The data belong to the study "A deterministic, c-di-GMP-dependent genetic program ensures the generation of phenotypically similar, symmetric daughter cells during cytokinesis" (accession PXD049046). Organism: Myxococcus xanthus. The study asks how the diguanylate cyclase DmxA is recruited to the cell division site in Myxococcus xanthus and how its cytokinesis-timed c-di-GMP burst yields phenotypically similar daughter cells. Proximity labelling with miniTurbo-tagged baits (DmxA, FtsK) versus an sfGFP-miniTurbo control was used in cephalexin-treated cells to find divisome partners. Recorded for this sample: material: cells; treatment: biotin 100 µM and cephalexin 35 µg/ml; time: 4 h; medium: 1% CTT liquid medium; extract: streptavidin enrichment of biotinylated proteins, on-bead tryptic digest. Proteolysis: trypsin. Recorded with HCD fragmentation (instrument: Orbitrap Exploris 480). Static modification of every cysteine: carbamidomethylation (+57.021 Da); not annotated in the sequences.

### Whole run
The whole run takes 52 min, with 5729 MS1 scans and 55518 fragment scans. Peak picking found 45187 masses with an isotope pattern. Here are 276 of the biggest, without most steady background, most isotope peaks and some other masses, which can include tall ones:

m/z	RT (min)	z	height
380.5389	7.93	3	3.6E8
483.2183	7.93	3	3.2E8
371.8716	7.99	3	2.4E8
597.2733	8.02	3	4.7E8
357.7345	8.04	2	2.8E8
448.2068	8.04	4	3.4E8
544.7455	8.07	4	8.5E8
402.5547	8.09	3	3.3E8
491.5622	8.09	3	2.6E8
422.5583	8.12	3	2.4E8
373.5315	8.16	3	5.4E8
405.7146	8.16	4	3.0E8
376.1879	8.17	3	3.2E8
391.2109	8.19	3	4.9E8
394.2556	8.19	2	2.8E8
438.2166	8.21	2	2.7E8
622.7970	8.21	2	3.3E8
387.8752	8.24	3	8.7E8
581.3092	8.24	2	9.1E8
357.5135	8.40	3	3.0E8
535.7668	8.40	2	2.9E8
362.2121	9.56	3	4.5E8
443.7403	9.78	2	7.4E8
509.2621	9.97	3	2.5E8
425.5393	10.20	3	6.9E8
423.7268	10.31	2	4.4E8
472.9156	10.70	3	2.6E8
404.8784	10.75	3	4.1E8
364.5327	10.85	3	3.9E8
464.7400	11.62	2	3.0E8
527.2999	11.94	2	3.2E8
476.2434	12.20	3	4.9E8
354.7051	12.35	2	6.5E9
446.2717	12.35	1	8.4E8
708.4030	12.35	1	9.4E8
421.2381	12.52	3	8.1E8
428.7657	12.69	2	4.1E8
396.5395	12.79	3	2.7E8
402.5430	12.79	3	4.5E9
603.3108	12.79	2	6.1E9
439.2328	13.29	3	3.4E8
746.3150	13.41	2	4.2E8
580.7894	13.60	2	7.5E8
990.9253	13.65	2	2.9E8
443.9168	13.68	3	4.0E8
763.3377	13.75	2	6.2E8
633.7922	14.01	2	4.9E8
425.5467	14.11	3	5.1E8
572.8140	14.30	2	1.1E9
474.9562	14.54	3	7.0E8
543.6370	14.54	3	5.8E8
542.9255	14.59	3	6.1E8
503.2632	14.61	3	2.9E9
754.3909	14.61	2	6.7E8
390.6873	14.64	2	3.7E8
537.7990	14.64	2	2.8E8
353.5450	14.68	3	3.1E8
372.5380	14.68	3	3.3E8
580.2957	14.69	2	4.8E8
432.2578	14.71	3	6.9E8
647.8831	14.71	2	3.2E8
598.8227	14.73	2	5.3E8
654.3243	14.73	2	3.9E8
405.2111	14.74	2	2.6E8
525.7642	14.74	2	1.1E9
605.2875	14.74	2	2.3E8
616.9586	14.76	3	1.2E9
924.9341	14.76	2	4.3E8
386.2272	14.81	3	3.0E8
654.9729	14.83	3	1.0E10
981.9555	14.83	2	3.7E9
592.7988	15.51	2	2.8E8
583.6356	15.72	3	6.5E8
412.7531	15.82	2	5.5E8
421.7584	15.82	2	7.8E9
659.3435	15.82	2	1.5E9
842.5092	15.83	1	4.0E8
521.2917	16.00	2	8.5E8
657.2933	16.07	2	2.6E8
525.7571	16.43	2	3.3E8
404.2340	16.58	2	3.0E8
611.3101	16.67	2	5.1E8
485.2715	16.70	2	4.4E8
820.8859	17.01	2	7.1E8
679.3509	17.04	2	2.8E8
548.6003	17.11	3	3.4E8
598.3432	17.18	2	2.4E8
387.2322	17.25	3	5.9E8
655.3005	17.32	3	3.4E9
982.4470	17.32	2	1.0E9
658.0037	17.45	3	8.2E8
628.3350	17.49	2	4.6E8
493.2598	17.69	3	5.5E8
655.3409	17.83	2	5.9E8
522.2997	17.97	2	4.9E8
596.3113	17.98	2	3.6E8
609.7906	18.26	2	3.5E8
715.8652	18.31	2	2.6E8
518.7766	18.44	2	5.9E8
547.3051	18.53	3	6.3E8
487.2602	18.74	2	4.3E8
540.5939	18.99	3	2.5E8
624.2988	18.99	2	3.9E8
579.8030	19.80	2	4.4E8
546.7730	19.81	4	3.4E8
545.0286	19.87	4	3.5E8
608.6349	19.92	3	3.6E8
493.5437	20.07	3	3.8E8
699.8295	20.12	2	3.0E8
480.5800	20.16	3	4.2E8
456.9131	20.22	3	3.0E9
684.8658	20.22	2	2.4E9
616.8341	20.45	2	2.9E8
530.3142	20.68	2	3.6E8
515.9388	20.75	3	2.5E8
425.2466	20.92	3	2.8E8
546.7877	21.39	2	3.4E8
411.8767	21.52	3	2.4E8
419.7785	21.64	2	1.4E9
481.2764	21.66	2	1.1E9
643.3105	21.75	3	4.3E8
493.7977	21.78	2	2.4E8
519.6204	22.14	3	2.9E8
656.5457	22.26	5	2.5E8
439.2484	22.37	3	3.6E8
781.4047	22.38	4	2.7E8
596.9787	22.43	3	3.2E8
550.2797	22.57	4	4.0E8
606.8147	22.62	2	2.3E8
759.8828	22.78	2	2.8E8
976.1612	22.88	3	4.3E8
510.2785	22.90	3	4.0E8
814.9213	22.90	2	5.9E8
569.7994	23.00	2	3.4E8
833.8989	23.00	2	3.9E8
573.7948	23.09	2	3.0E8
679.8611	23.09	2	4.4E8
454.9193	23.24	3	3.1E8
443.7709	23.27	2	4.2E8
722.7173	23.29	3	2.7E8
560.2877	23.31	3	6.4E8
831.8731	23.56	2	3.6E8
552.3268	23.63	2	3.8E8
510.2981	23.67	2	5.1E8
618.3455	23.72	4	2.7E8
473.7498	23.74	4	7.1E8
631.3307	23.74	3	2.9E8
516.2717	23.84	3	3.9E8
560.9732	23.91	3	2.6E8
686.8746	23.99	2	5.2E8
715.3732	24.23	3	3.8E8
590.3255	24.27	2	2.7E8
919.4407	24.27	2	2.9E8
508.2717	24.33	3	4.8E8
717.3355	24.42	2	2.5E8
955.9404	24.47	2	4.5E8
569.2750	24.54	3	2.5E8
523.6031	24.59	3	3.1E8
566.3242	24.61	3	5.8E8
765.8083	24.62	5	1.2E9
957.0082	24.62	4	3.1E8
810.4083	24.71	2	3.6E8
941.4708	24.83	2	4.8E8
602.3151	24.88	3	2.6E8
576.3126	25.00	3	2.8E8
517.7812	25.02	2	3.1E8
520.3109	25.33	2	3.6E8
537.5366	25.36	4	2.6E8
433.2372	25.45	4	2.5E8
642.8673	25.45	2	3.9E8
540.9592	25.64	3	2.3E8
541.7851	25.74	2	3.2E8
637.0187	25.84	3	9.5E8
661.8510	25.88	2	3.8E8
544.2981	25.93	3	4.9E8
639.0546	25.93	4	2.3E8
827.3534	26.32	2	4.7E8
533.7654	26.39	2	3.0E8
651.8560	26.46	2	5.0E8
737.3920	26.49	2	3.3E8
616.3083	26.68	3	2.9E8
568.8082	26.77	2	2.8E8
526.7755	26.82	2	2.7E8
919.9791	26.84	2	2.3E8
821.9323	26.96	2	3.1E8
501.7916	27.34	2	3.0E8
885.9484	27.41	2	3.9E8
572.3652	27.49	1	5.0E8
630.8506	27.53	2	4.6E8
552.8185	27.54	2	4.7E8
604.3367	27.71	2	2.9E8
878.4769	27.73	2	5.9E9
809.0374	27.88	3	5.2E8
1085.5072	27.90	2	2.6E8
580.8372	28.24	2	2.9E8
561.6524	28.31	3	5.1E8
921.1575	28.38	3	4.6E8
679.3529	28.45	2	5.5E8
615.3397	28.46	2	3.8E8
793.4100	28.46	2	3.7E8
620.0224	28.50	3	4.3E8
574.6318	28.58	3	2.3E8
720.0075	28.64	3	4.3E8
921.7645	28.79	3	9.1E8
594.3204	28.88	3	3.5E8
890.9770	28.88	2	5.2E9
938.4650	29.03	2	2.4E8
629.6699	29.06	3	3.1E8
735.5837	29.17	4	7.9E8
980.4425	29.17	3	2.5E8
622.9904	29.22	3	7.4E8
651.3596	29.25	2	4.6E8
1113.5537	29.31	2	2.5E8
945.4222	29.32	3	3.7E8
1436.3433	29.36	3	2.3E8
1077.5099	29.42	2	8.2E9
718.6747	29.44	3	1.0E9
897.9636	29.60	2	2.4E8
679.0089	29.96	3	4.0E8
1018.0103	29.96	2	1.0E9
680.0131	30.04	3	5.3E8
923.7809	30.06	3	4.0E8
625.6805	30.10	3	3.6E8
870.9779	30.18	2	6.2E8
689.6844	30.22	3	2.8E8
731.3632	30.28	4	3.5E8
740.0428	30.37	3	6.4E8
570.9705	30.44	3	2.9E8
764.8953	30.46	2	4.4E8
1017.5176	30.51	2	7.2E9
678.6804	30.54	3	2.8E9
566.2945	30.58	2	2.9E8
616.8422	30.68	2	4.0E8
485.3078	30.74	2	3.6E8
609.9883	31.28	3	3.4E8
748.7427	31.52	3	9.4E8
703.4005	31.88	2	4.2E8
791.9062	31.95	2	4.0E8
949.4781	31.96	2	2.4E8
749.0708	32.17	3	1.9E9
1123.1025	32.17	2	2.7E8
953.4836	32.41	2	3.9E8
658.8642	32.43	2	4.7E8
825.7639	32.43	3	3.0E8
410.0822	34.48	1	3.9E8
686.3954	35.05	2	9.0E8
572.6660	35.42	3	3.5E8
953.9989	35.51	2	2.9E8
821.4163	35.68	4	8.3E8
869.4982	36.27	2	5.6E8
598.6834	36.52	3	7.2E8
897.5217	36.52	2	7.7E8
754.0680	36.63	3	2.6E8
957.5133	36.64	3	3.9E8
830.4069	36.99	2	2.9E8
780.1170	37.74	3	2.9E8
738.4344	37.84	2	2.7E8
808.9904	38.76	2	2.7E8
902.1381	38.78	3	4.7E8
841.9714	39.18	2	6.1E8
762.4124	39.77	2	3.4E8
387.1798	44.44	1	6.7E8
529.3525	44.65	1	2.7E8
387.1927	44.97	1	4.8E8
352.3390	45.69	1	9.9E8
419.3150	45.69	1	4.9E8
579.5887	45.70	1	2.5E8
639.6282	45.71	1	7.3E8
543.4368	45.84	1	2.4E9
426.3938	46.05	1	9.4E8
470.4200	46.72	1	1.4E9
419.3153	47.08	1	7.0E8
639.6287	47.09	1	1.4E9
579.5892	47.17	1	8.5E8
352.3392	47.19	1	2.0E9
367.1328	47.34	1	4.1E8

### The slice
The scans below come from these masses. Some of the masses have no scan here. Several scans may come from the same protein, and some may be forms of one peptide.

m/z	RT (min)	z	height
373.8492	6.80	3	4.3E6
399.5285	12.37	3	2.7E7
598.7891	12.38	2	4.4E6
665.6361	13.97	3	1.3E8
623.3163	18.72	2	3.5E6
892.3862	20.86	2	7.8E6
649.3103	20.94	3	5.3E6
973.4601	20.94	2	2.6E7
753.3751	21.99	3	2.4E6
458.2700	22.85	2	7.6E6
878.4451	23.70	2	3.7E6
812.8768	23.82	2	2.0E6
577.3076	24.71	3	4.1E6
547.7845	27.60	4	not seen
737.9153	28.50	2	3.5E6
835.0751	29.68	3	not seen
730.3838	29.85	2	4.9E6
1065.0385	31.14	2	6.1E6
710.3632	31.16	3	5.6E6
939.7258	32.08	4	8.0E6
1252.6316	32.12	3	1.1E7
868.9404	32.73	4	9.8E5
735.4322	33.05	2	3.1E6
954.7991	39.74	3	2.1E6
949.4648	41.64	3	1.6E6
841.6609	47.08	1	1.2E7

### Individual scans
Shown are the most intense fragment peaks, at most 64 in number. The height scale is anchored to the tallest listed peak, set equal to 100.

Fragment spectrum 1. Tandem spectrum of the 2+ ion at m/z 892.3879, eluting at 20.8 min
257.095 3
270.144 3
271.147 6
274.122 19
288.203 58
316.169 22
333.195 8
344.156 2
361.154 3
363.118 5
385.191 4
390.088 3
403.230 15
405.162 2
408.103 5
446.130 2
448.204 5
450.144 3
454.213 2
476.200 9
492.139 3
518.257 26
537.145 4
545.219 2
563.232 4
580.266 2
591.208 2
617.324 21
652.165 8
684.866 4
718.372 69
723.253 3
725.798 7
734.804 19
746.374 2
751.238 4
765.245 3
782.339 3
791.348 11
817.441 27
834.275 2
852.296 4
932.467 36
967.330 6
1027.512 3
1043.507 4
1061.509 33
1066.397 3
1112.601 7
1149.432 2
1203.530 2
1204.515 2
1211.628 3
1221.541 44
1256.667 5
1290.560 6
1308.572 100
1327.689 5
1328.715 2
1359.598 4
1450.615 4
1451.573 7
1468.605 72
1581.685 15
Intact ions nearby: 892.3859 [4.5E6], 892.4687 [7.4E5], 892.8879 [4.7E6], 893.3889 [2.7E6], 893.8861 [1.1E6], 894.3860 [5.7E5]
Match: AMICSCEDVTVDDIR
ID confidence: high
Interpreted peaks: 274.122: internal IC | 288.203: y(2) | 316.169: b(3) | 361.154: internal ICS | 390.088: internal CSC-H2O | 403.230: y(3) | 405.162: internal MIC | 408.103: internal CSC | 448.204: a(4) | 476.200: b(4) | 492.139: internal SCED | 518.257: y(4) | 537.145: internal CSCE | 545.219: b(5)-H2O | 563.232: b(5) | 617.324: y(5) | 718.372: y(6) | 725.798: y(12)-H2O^2 | 734.804: y(12)^2 | 782.339: y(13)-H2O^2 | 791.348: y(13)^2 | 817.441: y(7) | 852.296: b(7) | 932.467: y(8) | 967.330: b(8) | 1043.507: y(9)-H2O | 1061.509: y(9) | 1066.397: b(9) | 1149.432: b(10)-H2O | 1203.530: y(10)-H2O | 1204.515: y(10)-NH3 | 1221.541: y(10) | 1290.560: y(11)-H2O | 1308.572: y(11) | 1451.573: y(12)-NH3 | 1468.605: y(12) | 1581.685: y(13)

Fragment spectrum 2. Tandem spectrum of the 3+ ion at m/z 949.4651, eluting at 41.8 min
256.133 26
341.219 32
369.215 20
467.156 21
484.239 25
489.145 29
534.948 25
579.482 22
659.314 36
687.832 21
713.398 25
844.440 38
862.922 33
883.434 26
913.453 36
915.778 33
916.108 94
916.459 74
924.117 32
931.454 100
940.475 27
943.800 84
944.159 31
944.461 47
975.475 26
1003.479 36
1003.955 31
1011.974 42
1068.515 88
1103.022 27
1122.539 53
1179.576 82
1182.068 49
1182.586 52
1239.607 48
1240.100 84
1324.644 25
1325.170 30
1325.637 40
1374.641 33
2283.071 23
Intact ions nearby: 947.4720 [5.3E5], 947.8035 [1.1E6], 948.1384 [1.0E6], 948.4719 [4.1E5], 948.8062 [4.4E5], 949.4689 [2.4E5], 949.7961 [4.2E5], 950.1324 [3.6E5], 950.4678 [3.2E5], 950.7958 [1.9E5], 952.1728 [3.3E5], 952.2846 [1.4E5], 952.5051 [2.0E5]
Match: TPGLDNLLQMSGFVGHGFMMAPAVAER
ID confidence: fairly high
Interpreted peaks: 256.133: b(3) | 341.219: a(4) | 369.215: b(4) | 484.239: b(5) | 713.398: y(7) | 844.440: y(8) | 862.922: b(17)^2 | 883.434: y(25)^3 | 915.778: y(26)^3 | 916.108: y(26)^3+i | 943.800: prec-NH3^3 | 975.475: y(9) | 1011.974: y(19)^2 | 1068.515: y(20)^2 | 1103.022: b(21)^2 | 1122.539: y(10) | 1179.576: y(11) | 1182.068: y(22)^2 | 1239.607: y(23)^2 | 1240.100: y(23)^2+i | 1324.644: y(25)^2

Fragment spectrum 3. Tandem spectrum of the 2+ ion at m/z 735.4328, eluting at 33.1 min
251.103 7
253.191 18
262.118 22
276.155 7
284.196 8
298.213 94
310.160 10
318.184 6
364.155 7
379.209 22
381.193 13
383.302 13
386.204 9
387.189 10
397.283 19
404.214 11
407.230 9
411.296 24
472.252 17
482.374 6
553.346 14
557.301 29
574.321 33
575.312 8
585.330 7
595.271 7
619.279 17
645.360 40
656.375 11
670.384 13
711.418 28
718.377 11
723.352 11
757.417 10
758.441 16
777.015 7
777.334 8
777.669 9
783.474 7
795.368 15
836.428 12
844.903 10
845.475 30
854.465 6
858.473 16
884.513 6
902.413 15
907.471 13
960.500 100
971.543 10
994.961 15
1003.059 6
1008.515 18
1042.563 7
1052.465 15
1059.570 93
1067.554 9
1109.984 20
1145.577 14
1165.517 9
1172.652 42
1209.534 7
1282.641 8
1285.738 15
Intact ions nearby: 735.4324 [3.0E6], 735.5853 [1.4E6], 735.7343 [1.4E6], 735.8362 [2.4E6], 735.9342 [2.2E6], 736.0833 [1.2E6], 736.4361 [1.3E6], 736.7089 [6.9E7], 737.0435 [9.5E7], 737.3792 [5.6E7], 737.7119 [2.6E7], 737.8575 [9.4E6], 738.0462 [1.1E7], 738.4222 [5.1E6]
Match: LALLVDSIAGLQEK
ID confidence: high
Interpreted peaks: 276.155: y(2) | 298.213: b(3) | 383.302: a(4) | 386.204: y(3)-H2O | 387.189: y(3)-NH3 | 397.283: internal ALLV | 404.214: y(3) | 411.296: b(4) | 574.321: y(5) | 645.360: y(6) | 670.384: y(13)-NH3^2 | 758.441: y(7) | 845.475: y(8) | 960.500: y(9) | 1059.570: y(10) | 1172.652: y(11) | 1285.738: y(12)
Likely co-fragmented peptide: GFGFIAQDDGGADVFCHHTAIQTDGFR/4 at m/z 735.58, with 262.118: b(3) | 379.209: y(3) | 836.428: y(7) | 1008.515: y(9) | 1145.577: y(10)

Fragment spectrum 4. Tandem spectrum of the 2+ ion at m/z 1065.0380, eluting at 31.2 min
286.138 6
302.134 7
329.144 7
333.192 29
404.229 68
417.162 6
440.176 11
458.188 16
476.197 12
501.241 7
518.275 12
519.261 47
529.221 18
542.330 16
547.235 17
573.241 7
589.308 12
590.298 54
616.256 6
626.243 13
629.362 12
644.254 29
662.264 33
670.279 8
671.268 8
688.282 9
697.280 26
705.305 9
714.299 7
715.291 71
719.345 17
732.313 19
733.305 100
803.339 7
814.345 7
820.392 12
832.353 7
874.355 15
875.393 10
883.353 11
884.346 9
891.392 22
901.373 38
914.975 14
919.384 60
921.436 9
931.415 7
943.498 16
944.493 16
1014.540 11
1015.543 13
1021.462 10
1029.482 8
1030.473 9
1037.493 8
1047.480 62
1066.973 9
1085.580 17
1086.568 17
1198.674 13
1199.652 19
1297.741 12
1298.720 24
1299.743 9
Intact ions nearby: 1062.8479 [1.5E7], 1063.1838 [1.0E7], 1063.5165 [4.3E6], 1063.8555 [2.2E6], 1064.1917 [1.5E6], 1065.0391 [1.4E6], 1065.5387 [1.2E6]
Match: GDIACDTVVLAAGAWSPQVAK
ID confidence: fairly high
Interpreted peaks: 286.138: b(3) | 542.330: y(5) | 629.362: y(6) | 814.345: b(8)-H2O | 832.353: b(8) | 931.415: b(9) | 943.498: y(9) | 944.493: y(9)+i | 1014.540: y(10) | 1015.543: y(10)+i | 1085.580: y(11) | 1198.674: y(12) | 1297.741: y(13)

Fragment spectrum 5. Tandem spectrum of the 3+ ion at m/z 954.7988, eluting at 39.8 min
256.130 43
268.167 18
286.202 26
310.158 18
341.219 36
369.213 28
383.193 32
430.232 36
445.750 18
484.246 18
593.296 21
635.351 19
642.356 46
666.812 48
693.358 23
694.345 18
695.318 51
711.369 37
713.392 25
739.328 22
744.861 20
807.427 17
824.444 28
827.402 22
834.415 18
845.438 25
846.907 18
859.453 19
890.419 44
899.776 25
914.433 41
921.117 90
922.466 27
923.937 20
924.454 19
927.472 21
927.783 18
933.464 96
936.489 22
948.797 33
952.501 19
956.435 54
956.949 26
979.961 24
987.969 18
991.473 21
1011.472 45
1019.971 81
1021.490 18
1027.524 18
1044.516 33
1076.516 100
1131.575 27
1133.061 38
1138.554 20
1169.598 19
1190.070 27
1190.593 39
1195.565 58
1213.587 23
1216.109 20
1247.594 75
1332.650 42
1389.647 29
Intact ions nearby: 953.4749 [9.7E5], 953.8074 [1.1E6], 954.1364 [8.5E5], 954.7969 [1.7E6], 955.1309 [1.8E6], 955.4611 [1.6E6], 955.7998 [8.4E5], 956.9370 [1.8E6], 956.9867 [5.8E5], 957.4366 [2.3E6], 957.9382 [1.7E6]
Relative to scan 2, this peptide measures about 16.00 Da heavier. Recurring here: that scan's b(3), b(4), b(5) and y(7). Moved by the same mass, divided by the ion's charge: that scan's y(9) to 991.473, y(10) to 1138.554, y(11) to 1195.565, y(19)^2 to 1019.971, y(20)^2 to 1076.516.
Match: TPGLDNLLQMSGFVGHGFMM[+15.9949]APAVAER
ID confidence: medium
Other candidates: TPGLDNLLQMSGFVGHGFM[+15.9949]MAPAVAER (very low)
Localization is not certain.
Interpreted peaks for the first candidate: 256.130: b(3) | 268.167: internal PGL | 341.219: a(4) | 369.213: b(4) | 383.193: internal PGLD | 484.246: b(5) | 642.356: y(6) | 666.812: y(12)^2 | 693.358: b(7)-H2O | 694.345: b(7)-NH3 | 695.318: y(13)^2 | 711.369: b(7) | 713.392: y(7) | 744.861: y(14)^2 | 807.427: b(8)-NH3 | 824.444: b(8) | 834.415: b(16)^2 | 846.907: y(16)^2 | 890.419: y(17)^2 | 921.117: y(26)^3 | 927.472: y(9)-CH4SO | 933.464: prec-CH4SO^3 | 948.797: prec-H2O^3 | 952.501: b(9) | 987.969: y(19)-CH4SO^2 | 991.473: y(9) | 1011.472: y(19)-NH3^2 | 1019.971: y(19)^2 | 1044.516: y(20)-CH4SO^2 | 1076.516: y(20)^2 | 1133.061: y(21)^2 | 1138.554: y(10) | 1190.070: y(22)^2 | 1195.565: y(11) | 1247.594: y(23)^2 | 1332.650: y(25)^2 | 1389.647: y(13)

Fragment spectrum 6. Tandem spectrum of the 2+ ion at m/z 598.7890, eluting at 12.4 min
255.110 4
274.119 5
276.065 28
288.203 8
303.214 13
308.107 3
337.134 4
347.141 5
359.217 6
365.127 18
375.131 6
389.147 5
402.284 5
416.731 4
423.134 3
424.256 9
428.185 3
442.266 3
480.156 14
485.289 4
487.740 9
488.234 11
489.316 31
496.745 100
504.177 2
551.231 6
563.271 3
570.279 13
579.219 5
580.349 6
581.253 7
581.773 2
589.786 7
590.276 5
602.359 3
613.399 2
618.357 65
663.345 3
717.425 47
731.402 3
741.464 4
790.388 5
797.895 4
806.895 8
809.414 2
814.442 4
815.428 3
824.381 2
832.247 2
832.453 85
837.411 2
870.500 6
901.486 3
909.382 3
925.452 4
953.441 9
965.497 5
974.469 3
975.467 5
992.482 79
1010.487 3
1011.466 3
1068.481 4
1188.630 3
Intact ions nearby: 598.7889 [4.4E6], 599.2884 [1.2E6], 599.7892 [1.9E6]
Match: GFCDVESVKR
ID confidence: high
Interpreted peaks: 276.065: internal CD | 303.214: y(2) | 308.107: internal FC | 337.134: a(3) | 359.217: y(6)^2 | 365.127: b(3) | 375.131: internal CDV | 402.284: y(3) | 416.731: y(7)^2 | 423.134: internal FCD | 480.156: b(4) | 487.740: y(8)-H2O^2 | 488.234: y(8)-NH3^2 | 489.316: y(4) | 496.745: y(8)^2 | 504.177: internal CDVE | 551.231: a(5) | 570.279: y(9)^2 | 579.219: b(5) | 589.786: prec-H2O^2 | 590.276: prec-NH3^2 | 618.357: y(5) | 717.425: y(6) | 814.442: y(7)-H2O | 815.428: y(7)-NH3 | 832.453: y(7) | 974.469: y(8)-H2O | 992.482: y(8)

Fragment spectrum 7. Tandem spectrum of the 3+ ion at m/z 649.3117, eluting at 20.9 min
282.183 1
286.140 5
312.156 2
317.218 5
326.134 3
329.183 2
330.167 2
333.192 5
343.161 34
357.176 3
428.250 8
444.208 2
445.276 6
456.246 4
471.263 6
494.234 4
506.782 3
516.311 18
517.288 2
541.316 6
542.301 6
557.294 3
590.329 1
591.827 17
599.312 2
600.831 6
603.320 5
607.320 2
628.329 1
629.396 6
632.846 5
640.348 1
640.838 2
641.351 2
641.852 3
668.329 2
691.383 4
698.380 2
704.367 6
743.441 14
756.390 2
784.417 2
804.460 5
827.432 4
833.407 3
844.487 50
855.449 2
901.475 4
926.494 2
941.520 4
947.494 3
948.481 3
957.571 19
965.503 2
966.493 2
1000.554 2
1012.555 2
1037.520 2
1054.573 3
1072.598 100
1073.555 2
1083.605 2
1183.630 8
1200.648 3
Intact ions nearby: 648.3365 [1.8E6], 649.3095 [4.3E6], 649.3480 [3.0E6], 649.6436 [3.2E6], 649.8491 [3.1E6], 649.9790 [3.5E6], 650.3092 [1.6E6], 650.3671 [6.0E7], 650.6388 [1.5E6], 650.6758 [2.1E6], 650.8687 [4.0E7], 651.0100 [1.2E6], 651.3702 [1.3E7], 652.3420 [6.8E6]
Match: VETYTDVTGFETSGGQVR
ID confidence: fairly high
Interpreted peaks: 312.156: b(3)-H2O | 330.167: b(3) | 603.320: y(6) | 704.367: y(7) | 833.407: y(8) | 1037.520: y(10)

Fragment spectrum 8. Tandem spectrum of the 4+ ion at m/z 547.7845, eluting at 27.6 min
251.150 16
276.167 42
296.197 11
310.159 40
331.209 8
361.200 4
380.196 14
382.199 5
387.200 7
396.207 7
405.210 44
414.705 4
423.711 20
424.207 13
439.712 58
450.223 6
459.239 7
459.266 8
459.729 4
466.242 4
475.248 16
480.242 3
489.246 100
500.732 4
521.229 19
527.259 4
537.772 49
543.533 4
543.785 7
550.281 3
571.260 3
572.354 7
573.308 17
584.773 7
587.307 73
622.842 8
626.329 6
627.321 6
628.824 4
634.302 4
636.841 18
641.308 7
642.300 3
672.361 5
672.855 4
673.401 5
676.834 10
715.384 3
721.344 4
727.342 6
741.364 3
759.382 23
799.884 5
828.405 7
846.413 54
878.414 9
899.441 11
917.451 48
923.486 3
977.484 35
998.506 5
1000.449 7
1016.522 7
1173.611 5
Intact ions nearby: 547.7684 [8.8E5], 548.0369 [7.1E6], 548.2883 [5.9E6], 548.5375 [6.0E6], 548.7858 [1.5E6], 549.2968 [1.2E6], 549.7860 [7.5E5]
Match: EGYRDEHLPALAYTLQVGR
ID confidence: fairly high
Interpreted peaks: 331.209: y(3) | 459.266: y(4) | 500.732: b(8)^2 | 543.533: prec-NH3^4 | 543.785: prec-NH3^4+i | 572.354: y(5) | 584.773: b(10)^2 | 673.401: y(6) | 676.834: b(12)^2 | 799.884: b(14)-H2O^2 | 998.506: b(18)-H2O^2 | 1000.449: b(8)

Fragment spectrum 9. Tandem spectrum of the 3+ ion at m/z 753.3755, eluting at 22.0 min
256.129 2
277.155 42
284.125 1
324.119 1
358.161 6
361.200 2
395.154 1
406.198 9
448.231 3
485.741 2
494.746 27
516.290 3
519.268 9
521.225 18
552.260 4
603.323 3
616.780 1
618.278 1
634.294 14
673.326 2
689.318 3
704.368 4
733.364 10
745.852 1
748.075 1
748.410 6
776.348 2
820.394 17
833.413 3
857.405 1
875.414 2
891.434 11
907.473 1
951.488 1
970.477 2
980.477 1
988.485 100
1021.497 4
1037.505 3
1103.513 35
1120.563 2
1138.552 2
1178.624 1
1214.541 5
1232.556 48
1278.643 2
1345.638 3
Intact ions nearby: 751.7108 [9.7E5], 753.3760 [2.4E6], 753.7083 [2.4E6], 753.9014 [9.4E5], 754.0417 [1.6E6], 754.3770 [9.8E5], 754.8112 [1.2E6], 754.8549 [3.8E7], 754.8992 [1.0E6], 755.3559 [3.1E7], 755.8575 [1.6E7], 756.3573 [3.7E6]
Compared with scan 7, this peptide measures about 312.19 Da heavier. Shared peaks include that scan's y(6), y(7), y(8) and y(10).
Match: GVRVETYTDVTGFETSGGQVR
ID confidence: fairly high
Interpreted peaks: 516.290: y(5) | 603.323: y(6) | 704.368: y(7) | 833.413: y(8) | 980.477: y(9) | 1021.497: b(9) | 1037.505: y(10) | 1120.563: b(10) | 1138.552: y(11) | 1278.643: b(12)

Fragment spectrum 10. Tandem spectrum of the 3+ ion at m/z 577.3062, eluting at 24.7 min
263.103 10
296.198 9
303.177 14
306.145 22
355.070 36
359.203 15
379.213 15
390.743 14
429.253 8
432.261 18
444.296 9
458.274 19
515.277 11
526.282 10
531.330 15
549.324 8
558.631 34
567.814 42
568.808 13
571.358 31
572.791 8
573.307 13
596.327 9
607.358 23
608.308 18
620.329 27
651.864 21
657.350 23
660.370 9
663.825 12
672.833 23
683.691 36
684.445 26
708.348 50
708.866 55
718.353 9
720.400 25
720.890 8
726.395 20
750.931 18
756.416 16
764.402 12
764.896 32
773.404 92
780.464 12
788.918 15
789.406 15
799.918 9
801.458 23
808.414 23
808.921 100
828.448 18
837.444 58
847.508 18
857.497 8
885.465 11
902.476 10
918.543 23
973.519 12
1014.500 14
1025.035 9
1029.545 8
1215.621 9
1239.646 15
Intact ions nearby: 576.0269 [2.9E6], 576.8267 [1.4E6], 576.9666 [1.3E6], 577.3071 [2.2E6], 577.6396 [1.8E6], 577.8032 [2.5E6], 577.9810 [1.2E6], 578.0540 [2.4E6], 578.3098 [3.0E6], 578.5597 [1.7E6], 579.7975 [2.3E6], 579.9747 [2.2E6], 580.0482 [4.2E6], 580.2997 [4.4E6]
Match: LSLAEADGDHIYGVIR at M+1
ID confidence: high
Interpreted peaks: 296.198: b(3)-H2O | 429.253: y(7)^2 | 444.296: y(4) | 515.277: y(9)^2 | 572.791: y(10)^2 | 607.358: y(5) | 608.308: y(11)^2 | 663.825: y(12)-H2O^2 | 672.833: y(12)^2 | 708.348: y(13)^2 | 764.896: y(14)^2 | 808.414: y(15)^2 | 808.921: y(15)^2+i | 857.497: y(7) | 1029.545: y(9) | 1215.621: y(11)

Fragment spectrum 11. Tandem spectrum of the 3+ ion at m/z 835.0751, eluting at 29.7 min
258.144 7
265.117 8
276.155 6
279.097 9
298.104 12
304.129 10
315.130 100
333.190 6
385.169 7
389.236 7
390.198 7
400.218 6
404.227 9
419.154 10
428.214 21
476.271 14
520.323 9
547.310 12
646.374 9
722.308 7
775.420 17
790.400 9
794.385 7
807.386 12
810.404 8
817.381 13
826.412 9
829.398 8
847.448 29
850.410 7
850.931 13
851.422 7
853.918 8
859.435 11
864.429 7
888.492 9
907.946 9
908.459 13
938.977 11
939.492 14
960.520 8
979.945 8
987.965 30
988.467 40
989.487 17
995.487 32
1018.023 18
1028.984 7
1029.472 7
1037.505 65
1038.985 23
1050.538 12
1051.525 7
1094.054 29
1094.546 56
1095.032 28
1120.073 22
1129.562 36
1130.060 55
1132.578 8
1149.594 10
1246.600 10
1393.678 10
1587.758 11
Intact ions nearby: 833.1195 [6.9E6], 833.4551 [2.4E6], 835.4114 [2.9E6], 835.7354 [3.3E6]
Match: YTGFGTGICQGKSCTAAVAALLEK
ID confidence: fairly high
Interpreted peaks: 258.144: y(2)-H2O | 265.117: b(2) | 276.155: y(2) | 304.129: b(3)-H2O | 389.236: y(3) | 829.398: prec-NH3^3 | 853.918: y(16)^2 | 938.977: y(18)^2 | 1018.023: y(20)^2 | 1120.073: y(22)^2
Likely co-fragmented peptide: DQAIVCNIGHFDNEIEVASLEK/3 at m/z 834.40, with 315.130: b(3) | 428.214: b(4) | 476.271: y(4) | 547.310: y(5) | 646.374: y(6) | 775.420: y(7) | 1393.678: y(12) | 1587.758: y(14)

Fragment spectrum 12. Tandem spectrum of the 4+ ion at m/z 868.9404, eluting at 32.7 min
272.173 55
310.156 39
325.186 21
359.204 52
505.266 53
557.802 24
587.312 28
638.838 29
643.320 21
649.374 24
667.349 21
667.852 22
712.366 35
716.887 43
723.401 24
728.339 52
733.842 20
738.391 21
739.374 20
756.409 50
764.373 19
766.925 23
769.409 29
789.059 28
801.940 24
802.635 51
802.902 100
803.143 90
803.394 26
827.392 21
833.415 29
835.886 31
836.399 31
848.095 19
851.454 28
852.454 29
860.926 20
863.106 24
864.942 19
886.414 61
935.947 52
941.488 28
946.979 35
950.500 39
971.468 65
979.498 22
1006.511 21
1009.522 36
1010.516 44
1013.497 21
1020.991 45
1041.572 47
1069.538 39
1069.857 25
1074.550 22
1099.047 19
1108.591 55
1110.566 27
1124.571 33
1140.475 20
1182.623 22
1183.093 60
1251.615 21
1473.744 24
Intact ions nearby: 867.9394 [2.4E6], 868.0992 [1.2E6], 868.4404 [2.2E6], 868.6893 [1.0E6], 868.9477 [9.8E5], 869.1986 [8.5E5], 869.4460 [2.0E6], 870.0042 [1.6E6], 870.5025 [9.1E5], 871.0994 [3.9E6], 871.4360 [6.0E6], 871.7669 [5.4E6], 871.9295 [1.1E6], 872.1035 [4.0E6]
Match: VPWQLTFHVPAGVVAVTNTPQESEEVRPDGGR
ID confidence: fairly high
Interpreted peaks: 325.186: internal VPAG | 505.266: b(8)^2 | 638.838: b(11)^2 | 667.349: b(12)^2 | 667.852: b(12)^2+i | 716.887: b(13)^2 | 728.339: y(13)^2 | 738.391: y(7)-H2O | 739.374: y(7)-NH3 | 756.409: y(7) | 789.059: y(23)^3 | 801.940: b(15)^2 | 835.886: y(15)^2 | 886.414: y(16)^2 | 935.947: y(17)^2 | 950.500: b(18)-NH3^2 | 971.468: y(18)^2 | 1009.522: b(8) | 1010.516: b(8)+i | 1020.991: y(19)^2 | 1099.047: y(21)^2 | 1108.591: b(9) | 1183.093: y(23)^2

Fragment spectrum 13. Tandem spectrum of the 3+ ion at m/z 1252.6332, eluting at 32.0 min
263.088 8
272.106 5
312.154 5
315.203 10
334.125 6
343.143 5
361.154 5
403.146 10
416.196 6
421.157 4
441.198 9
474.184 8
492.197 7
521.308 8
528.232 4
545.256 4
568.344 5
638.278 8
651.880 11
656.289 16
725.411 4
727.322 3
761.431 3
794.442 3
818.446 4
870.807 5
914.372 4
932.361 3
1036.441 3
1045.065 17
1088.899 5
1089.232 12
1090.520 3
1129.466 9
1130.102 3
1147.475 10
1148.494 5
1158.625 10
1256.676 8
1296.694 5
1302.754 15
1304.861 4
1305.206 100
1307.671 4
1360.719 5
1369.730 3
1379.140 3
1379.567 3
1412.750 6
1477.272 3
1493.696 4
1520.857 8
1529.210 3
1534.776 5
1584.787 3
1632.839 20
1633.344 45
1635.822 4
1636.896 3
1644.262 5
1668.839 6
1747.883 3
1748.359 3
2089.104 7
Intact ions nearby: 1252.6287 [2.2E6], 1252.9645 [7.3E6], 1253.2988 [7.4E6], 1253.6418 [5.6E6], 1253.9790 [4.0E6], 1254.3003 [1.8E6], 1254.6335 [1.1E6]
Match: MMASAPVDESQPPVGGLPQEVDAFPAALRPEGPVPAK
ID confidence: high
Interpreted peaks: 263.088: b(2) | 312.154: internal PVD | 315.203: y(3) | 334.125: b(3) | 361.154: internal MASA | 403.146: b(4)-H2O | 421.157: b(4) | 441.198: internal PVDE | 474.184: b(5)-H2O | 492.197: b(5) | 521.308: internal PPVGGL | 528.232: internal PVDES | 568.344: y(6) | 651.880: y(13)^2 | 656.289: internal PVDESQ | 725.411: y(14)^2 | 794.442: y(8) | 818.446: y(16)^2 | 914.372: b(9)-H2O | 1045.065: y(20)^2 | 1129.466: b(11)-H2O | 1130.102: y(22)^2 | 1147.475: b(11) | 1158.625: y(23)^2 | 1256.676: y(25)^2 | 1296.694: y(26)-NH3^2 | 1302.754: y(13) | 1305.206: y(26)^2 | 1360.719: y(27)-NH3^2 | 1412.750: y(28)^2 | 1477.272: y(29)^2 | 1520.857: y(15) | 1534.776: y(30)^2 | 1632.839: y(32)^2 | 1633.344: y(32)^2+i | 2089.104: y(20)

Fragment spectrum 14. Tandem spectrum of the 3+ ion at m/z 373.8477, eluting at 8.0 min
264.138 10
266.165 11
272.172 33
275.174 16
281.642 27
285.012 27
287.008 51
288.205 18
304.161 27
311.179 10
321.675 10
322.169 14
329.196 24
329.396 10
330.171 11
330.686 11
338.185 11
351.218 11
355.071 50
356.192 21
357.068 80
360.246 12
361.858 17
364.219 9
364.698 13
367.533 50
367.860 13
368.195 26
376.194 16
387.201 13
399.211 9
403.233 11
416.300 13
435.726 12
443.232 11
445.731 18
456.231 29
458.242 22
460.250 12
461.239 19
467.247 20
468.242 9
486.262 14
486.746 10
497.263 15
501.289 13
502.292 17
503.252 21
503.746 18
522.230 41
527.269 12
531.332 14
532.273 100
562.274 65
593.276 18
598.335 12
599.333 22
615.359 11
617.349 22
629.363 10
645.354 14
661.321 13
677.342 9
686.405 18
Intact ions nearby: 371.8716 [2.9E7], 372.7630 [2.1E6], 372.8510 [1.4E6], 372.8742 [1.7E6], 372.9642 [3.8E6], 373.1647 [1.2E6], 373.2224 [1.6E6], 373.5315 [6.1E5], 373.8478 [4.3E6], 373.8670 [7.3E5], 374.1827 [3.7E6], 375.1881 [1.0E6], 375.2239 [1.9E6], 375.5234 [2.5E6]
Match: RYSDAAGHSR
ID confidence: fairly high
Interpreted peaks: 264.138: y(5)^2 | 399.211: y(3) | 456.231: y(4) | 522.230: b(4) | 527.269: y(5) | 593.276: b(5)

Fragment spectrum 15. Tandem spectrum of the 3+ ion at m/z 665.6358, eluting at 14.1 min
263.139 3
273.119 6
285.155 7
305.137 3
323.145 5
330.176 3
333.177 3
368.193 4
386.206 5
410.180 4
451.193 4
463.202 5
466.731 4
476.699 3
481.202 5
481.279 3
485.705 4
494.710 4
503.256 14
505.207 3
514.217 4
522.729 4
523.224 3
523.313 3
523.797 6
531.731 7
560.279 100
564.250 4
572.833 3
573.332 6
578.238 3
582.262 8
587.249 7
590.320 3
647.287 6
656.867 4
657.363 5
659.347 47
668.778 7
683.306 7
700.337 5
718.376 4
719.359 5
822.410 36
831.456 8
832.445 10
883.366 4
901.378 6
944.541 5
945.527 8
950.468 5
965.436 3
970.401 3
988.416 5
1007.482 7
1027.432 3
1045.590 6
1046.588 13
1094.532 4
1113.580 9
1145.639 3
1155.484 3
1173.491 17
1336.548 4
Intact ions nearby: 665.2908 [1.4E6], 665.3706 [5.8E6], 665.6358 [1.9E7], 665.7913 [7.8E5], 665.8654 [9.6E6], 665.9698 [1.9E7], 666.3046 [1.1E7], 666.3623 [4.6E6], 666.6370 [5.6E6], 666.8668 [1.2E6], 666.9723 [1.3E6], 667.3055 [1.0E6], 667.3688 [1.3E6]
Match: unknown
Part of the spectrum fits: ANVTLLEKENAK/2 at m/z 665.37, with 285.155: b(3) | 386.206: b(4) | 718.376: y(6) | 831.456: y(7) | 944.541: y(8) | 1045.590: y(9)

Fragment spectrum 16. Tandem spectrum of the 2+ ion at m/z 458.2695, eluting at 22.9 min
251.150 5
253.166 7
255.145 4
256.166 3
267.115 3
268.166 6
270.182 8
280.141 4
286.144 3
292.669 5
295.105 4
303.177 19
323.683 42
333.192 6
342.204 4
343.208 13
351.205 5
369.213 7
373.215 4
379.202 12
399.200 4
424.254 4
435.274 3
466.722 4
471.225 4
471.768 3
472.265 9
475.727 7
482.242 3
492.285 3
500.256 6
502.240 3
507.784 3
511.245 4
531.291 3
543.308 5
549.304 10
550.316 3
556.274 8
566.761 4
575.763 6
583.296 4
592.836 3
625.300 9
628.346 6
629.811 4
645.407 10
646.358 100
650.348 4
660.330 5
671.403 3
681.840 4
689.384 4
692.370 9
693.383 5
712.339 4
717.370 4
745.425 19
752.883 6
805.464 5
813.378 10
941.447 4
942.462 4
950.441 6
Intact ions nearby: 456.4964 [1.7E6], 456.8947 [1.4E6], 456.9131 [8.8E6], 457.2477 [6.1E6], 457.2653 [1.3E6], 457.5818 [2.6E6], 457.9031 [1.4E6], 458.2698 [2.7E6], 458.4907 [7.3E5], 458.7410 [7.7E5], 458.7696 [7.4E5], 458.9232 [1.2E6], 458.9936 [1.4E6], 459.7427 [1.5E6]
Match: GIVPGLTMK
ID confidence: high
Interpreted peaks: 268.166: internal PGL | 270.182: b(3) | 323.683: y(6)^2 | 369.213: internal PGLT | 373.215: y(7)^2 | 379.202: y(3) | 424.254: b(5) | 492.285: y(4) | 500.256: internal PGLTM | 531.291: y(5)-H2O | 549.304: y(5) | 628.346: y(6)-H2O | 646.358: y(6) | 745.425: y(7)
Likely co-fragmented peptide: AVGVAALVEAHTEAHAER/4 at m/z 458.49, with 583.296: y(5) | 712.339: y(6) | 813.378: y(7) | 950.441: y(8)

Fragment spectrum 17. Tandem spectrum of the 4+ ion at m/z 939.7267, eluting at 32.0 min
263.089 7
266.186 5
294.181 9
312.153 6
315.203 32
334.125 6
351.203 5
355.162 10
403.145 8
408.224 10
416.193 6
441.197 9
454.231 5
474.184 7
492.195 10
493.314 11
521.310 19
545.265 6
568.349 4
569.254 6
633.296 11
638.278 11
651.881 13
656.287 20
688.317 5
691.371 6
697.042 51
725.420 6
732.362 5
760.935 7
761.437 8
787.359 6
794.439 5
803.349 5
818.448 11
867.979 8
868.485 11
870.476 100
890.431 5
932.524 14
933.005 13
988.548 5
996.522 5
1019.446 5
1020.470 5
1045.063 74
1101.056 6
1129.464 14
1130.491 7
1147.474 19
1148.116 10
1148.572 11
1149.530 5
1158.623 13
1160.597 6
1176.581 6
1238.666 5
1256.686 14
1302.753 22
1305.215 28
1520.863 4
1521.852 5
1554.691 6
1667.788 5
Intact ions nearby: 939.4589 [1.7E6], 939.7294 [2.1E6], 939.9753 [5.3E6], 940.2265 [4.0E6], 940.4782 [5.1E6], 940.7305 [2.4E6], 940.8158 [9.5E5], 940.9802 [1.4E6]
The same neutral mass as scan 13, at another charge and at about the same time. Shared peaks include that scan's y(13)^2, y(14)^2, y(15), y(16)^2, y(20)^2, y(23)^2, y(25)^2 and y(26)^2.
Match: MMASAPVDESQPPVGGLPQEVDAFPAALRPEGPVPAK
ID confidence: high
Interpreted peaks: 263.089: b(2) | 294.181: internal PPV | 312.153: internal PVD | 315.203: y(3) | 334.125: b(3) | 351.203: internal PPVG | 355.162: internal PQE | 403.145: b(4)-H2O | 408.224: internal PPVGG | 441.197: internal PVDE | 454.231: internal PQEV | 474.184: b(5)-H2O | 492.195: b(5) | 521.310: internal PPVGGL | 568.349: y(6) | 569.254: internal PQEVD | 651.881: y(13)^2 | 656.287: internal PVDESQ | 688.317: b(7) | 697.042: y(20)^3 | 725.420: y(14)^2 | 760.935: y(15)^2 | 761.437: y(15)^2+i | 794.439: y(8) | 803.349: b(8) | 818.448: y(16)^2 | 867.979: y(17)^2 | 868.485: y(17)^2+i | 870.476: y(26)^3 | 932.524: y(9)-H2O | 996.522: y(19)^2 | 1045.063: y(20)^2 | 1129.464: b(11)-H2O | 1147.474: b(11) | 1158.623: y(23)^2 | 1256.686: y(25)^2 | 1302.753: y(13) | 1305.215: y(26)^2 | 1520.863: y(15) | 1554.691: b(16) | 1667.788: b(17)

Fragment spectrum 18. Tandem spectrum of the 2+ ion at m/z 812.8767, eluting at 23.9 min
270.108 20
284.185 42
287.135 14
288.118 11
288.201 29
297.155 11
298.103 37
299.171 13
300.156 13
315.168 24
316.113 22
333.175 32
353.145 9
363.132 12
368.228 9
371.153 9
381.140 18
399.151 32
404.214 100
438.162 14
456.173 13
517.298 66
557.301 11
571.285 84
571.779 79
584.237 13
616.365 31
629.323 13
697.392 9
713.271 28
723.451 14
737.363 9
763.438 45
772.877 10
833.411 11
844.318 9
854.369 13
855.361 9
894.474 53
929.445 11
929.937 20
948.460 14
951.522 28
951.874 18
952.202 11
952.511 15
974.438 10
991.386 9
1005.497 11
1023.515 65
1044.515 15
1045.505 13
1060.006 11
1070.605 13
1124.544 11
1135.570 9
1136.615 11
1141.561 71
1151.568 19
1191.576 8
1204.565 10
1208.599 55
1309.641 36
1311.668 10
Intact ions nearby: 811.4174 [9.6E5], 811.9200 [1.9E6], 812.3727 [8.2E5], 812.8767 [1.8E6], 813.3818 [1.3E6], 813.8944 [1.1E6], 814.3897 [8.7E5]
Match: EGETGQEMFVIAEGK
ID confidence: high
Interpreted peaks: 287.135: internal TGQ | 288.118: a(3) | 298.103: b(3)-H2O | 315.168: y(3)-H2O | 316.113: b(3) | 333.175: y(3) | 399.151: b(4)-H2O | 404.214: y(4) | 456.173: b(5)-H2O | 517.298: y(5) | 584.237: b(6)-H2O | 616.365: y(6) | 713.271: b(7)-H2O | 763.438: y(7) | 844.318: b(8)-H2O | 894.474: y(8) | 991.386: b(9)-H2O | 1005.497: y(9)-H2O | 1023.515: y(9) | 1151.568: y(10) | 1191.576: y(11)-NH3 | 1208.599: y(11) | 1309.641: y(12)

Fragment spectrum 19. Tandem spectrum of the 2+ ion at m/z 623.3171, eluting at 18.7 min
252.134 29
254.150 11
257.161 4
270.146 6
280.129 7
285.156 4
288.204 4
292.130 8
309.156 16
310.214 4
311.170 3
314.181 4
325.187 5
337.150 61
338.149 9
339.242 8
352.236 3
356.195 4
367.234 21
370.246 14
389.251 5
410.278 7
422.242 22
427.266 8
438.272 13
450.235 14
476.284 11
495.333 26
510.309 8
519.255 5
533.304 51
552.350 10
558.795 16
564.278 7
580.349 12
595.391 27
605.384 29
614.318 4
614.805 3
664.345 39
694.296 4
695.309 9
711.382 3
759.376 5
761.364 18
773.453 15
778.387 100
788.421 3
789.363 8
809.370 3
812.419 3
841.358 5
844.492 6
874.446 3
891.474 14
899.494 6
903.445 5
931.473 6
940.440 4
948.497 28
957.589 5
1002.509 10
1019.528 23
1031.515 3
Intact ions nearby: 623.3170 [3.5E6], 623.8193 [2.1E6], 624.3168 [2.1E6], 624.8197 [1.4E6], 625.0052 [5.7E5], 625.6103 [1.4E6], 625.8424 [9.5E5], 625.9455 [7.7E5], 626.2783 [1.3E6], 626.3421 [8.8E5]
Match: EPAGLNMGSTLR
ID confidence: high
Interpreted peaks: 270.146: a(3) | 280.129: b(3)-H2O | 285.156: internal GLN | 288.204: y(2) | 337.150: b(4)-H2O | 356.195: internal AGLN | 389.251: y(3) | 450.235: b(5)-H2O | 476.284: y(4) | 533.304: y(5) | 558.795: y(11)^2 | 564.278: b(6)-H2O | 614.318: prec-H2O^2 | 614.805: prec-NH3^2 | 664.345: y(6) | 761.364: y(7)-NH3 | 778.387: y(7) | 874.446: y(8)-NH3 | 891.474: y(8) | 931.473: y(9)-NH3 | 948.497: y(9) | 1002.509: y(10)-NH3 | 1019.528: y(10)

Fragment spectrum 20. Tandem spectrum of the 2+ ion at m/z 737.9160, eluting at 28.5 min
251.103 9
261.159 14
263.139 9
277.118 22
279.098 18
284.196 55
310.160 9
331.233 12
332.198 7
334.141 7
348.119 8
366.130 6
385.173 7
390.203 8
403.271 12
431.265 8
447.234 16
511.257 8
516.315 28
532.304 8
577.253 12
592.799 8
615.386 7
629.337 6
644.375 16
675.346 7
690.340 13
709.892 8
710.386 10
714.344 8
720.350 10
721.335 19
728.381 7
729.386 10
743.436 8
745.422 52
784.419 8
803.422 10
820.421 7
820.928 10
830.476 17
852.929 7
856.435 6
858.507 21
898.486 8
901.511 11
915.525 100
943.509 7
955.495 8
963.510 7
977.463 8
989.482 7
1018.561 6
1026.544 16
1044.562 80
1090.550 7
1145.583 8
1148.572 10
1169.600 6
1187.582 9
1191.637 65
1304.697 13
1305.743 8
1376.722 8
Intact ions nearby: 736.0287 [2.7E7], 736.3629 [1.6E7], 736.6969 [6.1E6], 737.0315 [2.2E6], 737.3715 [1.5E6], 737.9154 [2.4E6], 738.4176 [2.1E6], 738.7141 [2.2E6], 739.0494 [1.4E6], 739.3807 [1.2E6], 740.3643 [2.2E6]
Match: VALFEGLTQGQLAK
ID confidence: high
Interpreted peaks: 261.159: internal LF | 277.118: internal FE | 284.196: b(3) | 331.233: y(3) | 332.198: internal ALF | 334.141: internal FEG | 390.203: internal LFE | 403.271: a(4) | 431.265: b(4) | 516.315: y(5) | 644.375: y(6) | 728.381: y(7)-NH3 | 745.422: y(7) | 858.507: y(8) | 898.486: y(9)-NH3 | 915.525: y(9) | 1026.544: y(10)-H2O | 1044.562: y(10) | 1191.637: y(11) | 1304.697: y(12)
Likely co-fragmented peptide: KFPHLNANFDEASQELVVR/3 at m/z 738.71, with 615.386: y(5) | 743.436: y(6) | 830.476: y(7) | 901.511: y(8) | 1145.583: y(10)

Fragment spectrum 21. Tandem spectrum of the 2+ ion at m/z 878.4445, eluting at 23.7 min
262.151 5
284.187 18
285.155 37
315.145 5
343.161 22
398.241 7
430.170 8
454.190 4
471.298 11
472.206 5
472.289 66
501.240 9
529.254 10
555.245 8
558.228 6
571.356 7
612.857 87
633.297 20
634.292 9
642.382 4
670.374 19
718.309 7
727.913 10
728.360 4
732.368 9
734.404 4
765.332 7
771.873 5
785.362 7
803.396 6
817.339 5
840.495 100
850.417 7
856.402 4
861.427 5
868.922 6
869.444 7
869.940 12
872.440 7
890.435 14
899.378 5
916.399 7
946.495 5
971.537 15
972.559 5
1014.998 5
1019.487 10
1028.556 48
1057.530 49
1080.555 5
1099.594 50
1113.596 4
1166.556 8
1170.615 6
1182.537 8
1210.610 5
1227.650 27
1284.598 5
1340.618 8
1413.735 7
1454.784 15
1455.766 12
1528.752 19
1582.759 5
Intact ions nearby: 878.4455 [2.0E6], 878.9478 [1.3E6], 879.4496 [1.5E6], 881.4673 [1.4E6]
Match: VQDWQAGMPTAVPVTR
ID confidence: high
Interpreted peaks: 315.145: internal WQ | 343.161: b(3) | 430.170: internal QDW | 472.289: y(4) | 558.228: internal QDWQ | 571.356: y(5) | 785.362: b(7) | 840.495: y(8) | 869.444: prec-H2O^2 | 869.940: prec-NH3^2 | 899.378: b(8)-NH3 | 916.399: b(8) | 971.537: y(9) | 1028.556: y(10) | 1099.594: y(11) | 1210.610: y(12)-NH3 | 1227.650: y(12) | 1284.598: b(12) | 1413.735: y(13) | 1528.752: y(14)

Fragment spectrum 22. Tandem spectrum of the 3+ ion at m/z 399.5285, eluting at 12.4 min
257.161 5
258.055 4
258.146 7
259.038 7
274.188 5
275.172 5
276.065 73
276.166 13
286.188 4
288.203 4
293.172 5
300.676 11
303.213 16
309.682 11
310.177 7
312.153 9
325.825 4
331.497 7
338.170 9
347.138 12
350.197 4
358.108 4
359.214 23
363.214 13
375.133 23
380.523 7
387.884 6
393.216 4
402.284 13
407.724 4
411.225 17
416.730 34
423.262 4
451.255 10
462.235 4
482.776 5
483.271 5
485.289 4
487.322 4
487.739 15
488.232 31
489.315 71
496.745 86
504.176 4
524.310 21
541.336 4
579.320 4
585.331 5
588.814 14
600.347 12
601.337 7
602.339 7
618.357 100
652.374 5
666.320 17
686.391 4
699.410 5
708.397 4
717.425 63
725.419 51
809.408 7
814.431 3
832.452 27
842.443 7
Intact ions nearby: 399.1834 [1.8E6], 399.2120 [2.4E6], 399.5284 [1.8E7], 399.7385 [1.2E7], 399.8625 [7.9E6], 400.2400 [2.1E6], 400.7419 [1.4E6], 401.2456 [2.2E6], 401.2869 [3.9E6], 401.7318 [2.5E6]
Same neutral mass as scan 6, in a different charge state and at about the same time. The peaks in common include scan 6's y(3), y(4), y(5), y(6), y(6)^2, y(7), y(7)^2 and y(8)^2.
Match: GFCDVESVKR
ID confidence: high
Interpreted peaks: 276.065: internal CD | 286.188: y(2)-NH3 | 300.676: y(5)-H2O^2 | 303.213: y(2) | 309.682: y(5)^2 | 331.497: y(8)^3 | 359.214: y(6)^2 | 375.133: internal CDV | 380.523: y(9)^3 | 402.284: y(3) | 407.724: y(7)-H2O^2 | 416.730: y(7)^2 | 487.739: y(8)-H2O^2 | 488.232: y(8)-NH3^2 | 489.315: y(4) | 496.745: y(8)^2 | 504.176: internal CDVE | 600.347: y(5)-H2O | 618.357: y(5) | 699.410: y(6)-H2O | 717.425: y(6) | 832.452: y(7)

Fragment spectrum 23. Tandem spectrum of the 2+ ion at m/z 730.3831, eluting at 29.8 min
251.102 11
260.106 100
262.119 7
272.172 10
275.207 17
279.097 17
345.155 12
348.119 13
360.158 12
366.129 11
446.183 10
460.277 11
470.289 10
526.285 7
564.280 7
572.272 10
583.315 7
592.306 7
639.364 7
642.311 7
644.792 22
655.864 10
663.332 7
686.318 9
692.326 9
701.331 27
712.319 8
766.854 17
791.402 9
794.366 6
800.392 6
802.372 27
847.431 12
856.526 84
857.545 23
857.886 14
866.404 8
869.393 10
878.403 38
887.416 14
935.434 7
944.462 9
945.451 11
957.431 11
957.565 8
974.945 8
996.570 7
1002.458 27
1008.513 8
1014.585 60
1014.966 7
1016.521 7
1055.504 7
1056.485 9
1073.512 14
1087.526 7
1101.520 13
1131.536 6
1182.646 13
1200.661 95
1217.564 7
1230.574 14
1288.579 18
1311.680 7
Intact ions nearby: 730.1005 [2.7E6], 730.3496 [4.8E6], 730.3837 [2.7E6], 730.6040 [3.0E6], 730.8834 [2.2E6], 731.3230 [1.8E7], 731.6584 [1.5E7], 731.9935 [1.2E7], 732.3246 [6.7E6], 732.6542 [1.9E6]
Match: MQWGTPSLVELAK
ID confidence: fairly high
Interpreted peaks: 260.106: b(2) | 345.155: internal WGT | 446.183: b(3) | 460.277: y(4) | 526.285: internal PSLVE | 655.864: y(12)-H2O^2 | 957.565: y(9) | 996.570: y(10)-H2O | 1014.585: y(10) | 1182.646: y(11)-H2O | 1200.661: y(11) | 1311.680: y(12)-NH3

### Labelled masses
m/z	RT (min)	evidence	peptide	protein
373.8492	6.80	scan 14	RYSDAAGHSR	Sarcosine oxidase, beta subunit family protein (Q1D5D0)
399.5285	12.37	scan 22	GFCDVESVKR	Sarcosine oxidase, beta subunit family protein (Q1D5D0)
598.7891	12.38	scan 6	GFCDVESVKR	Sarcosine oxidase, beta subunit family protein (Q1D5D0)
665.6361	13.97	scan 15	no label	-
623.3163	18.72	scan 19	EPAGLNMGSTLR	Sarcosine oxidase, beta subunit family protein (Q1D5D0)
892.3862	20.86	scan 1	AMICSCEDVTVDDIR	Sarcosine oxidase, beta subunit family protein (Q1D5D0)
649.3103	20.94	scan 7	VETYTDVTGFETSGGQVR	Sarcosine oxidase, beta subunit family protein (Q1D5D0)
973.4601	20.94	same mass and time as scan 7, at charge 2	VETYTDVTGFETSGGQVR	Sarcosine oxidase, beta subunit family protein (Q1D5D0)
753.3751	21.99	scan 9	GVRVETYTDVTGFETSGGQVR	Sarcosine oxidase, beta subunit family protein (Q1D5D0)
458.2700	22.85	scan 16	GIVPGLTMK	Sarcosine oxidase, beta subunit family protein (Q1D5D0)
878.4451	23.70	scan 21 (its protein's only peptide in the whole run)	VQDWQAGMPTAVPVTR	Dioxygenase (A0AAE6G1P0) (rests on one peptide)
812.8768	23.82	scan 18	EGETGQEMFVIAEGK	Cyclic nucleotide-binding domain-containing protein (A0A4Y6CBX8)
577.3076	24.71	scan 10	LSLAEADGDHIYGVIR at M+1	Mixed type I polyketide synthase-peptide synthetase (Q1D5G0)
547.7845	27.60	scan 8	EGYRDEHLPALAYTLQVGR	Mixed type I polyketide synthase-peptide synthetase (Q1D5G0)
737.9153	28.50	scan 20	VALFEGLTQGQLAK	Cyclic nucleotide-binding domain-containing protein (A0A4Y6CBX8)
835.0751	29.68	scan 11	YTGFGTGICQGKSCTAAVAALLEK	Sarcosine oxidase, beta subunit family protein (Q1D5D0)
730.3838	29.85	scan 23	MQWGTPSLVELAK	Sarcosine oxidase, beta subunit family protein (Q1D5D0)
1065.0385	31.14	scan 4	GDIACDTVVLAAGAWSPQVAK	Sarcosine oxidase, beta subunit family protein (Q1D5D0)
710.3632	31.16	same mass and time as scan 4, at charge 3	GDIACDTVVLAAGAWSPQVAK	Sarcosine oxidase, beta subunit family protein (Q1D5D0)
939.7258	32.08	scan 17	MMASAPVDESQPPVGGLPQEVDAFPAALRPEGPVPAK	Sarcosine oxidase, beta subunit family protein (Q1D5D0)
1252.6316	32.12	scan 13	MMASAPVDESQPPVGGLPQEVDAFPAALRPEGPVPAK	Sarcosine oxidase, beta subunit family protein (Q1D5D0)
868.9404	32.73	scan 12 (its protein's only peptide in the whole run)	VPWQLTFHVPAGVVAVTNTPQESEEVRPDGGR	Aminopeptidase (A0AAE6G7C2) (rests on one peptide)
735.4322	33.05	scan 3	LALLVDSIAGLQEK	Mixed type I polyketide synthase-peptide synthetase (Q1D5G0)
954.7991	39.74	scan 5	TPGLDNLLQMSGFVGHGFMM[+15.9949]APAVAER (site uncertain)	Sarcosine oxidase, beta subunit family protein (Q1D5D0)
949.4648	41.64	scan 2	TPGLDNLLQMSGFVGHGFMMAPAVAER	Sarcosine oxidase, beta subunit family protein (Q1D5D0)
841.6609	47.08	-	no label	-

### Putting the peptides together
- Scans 1, 2, 4, 5, 6, 7, 9, 11, 13, 14, 16, 17, 19, 22 and 23: 12 peptides of Sarcosine oxidase, beta subunit family protein (MXAN_3963, Q1D5D0). These scans cover residues 4-18, 24-57, 82-118, 167-179, 240-248, 279-299, 306-326, 381-392, 434-460 and 481-490 of its 505 residues.
- Scans 3, 8 and 10: 3 peptides of Mixed type I polyketide synthase-peptide synthetase (MXAN_3933, Q1D5G0). These scans cover residues 2396-2414, 2421-2434 and 3235-3250 of its 5150 residues.
- Scans 18 and 20: 2 peptides of Cyclic nucleotide-binding domain-containing protein (HNV28_31200, A0A4Y6CBX8). These scans cover residues 9-22 and 41-55 of its 152 residues.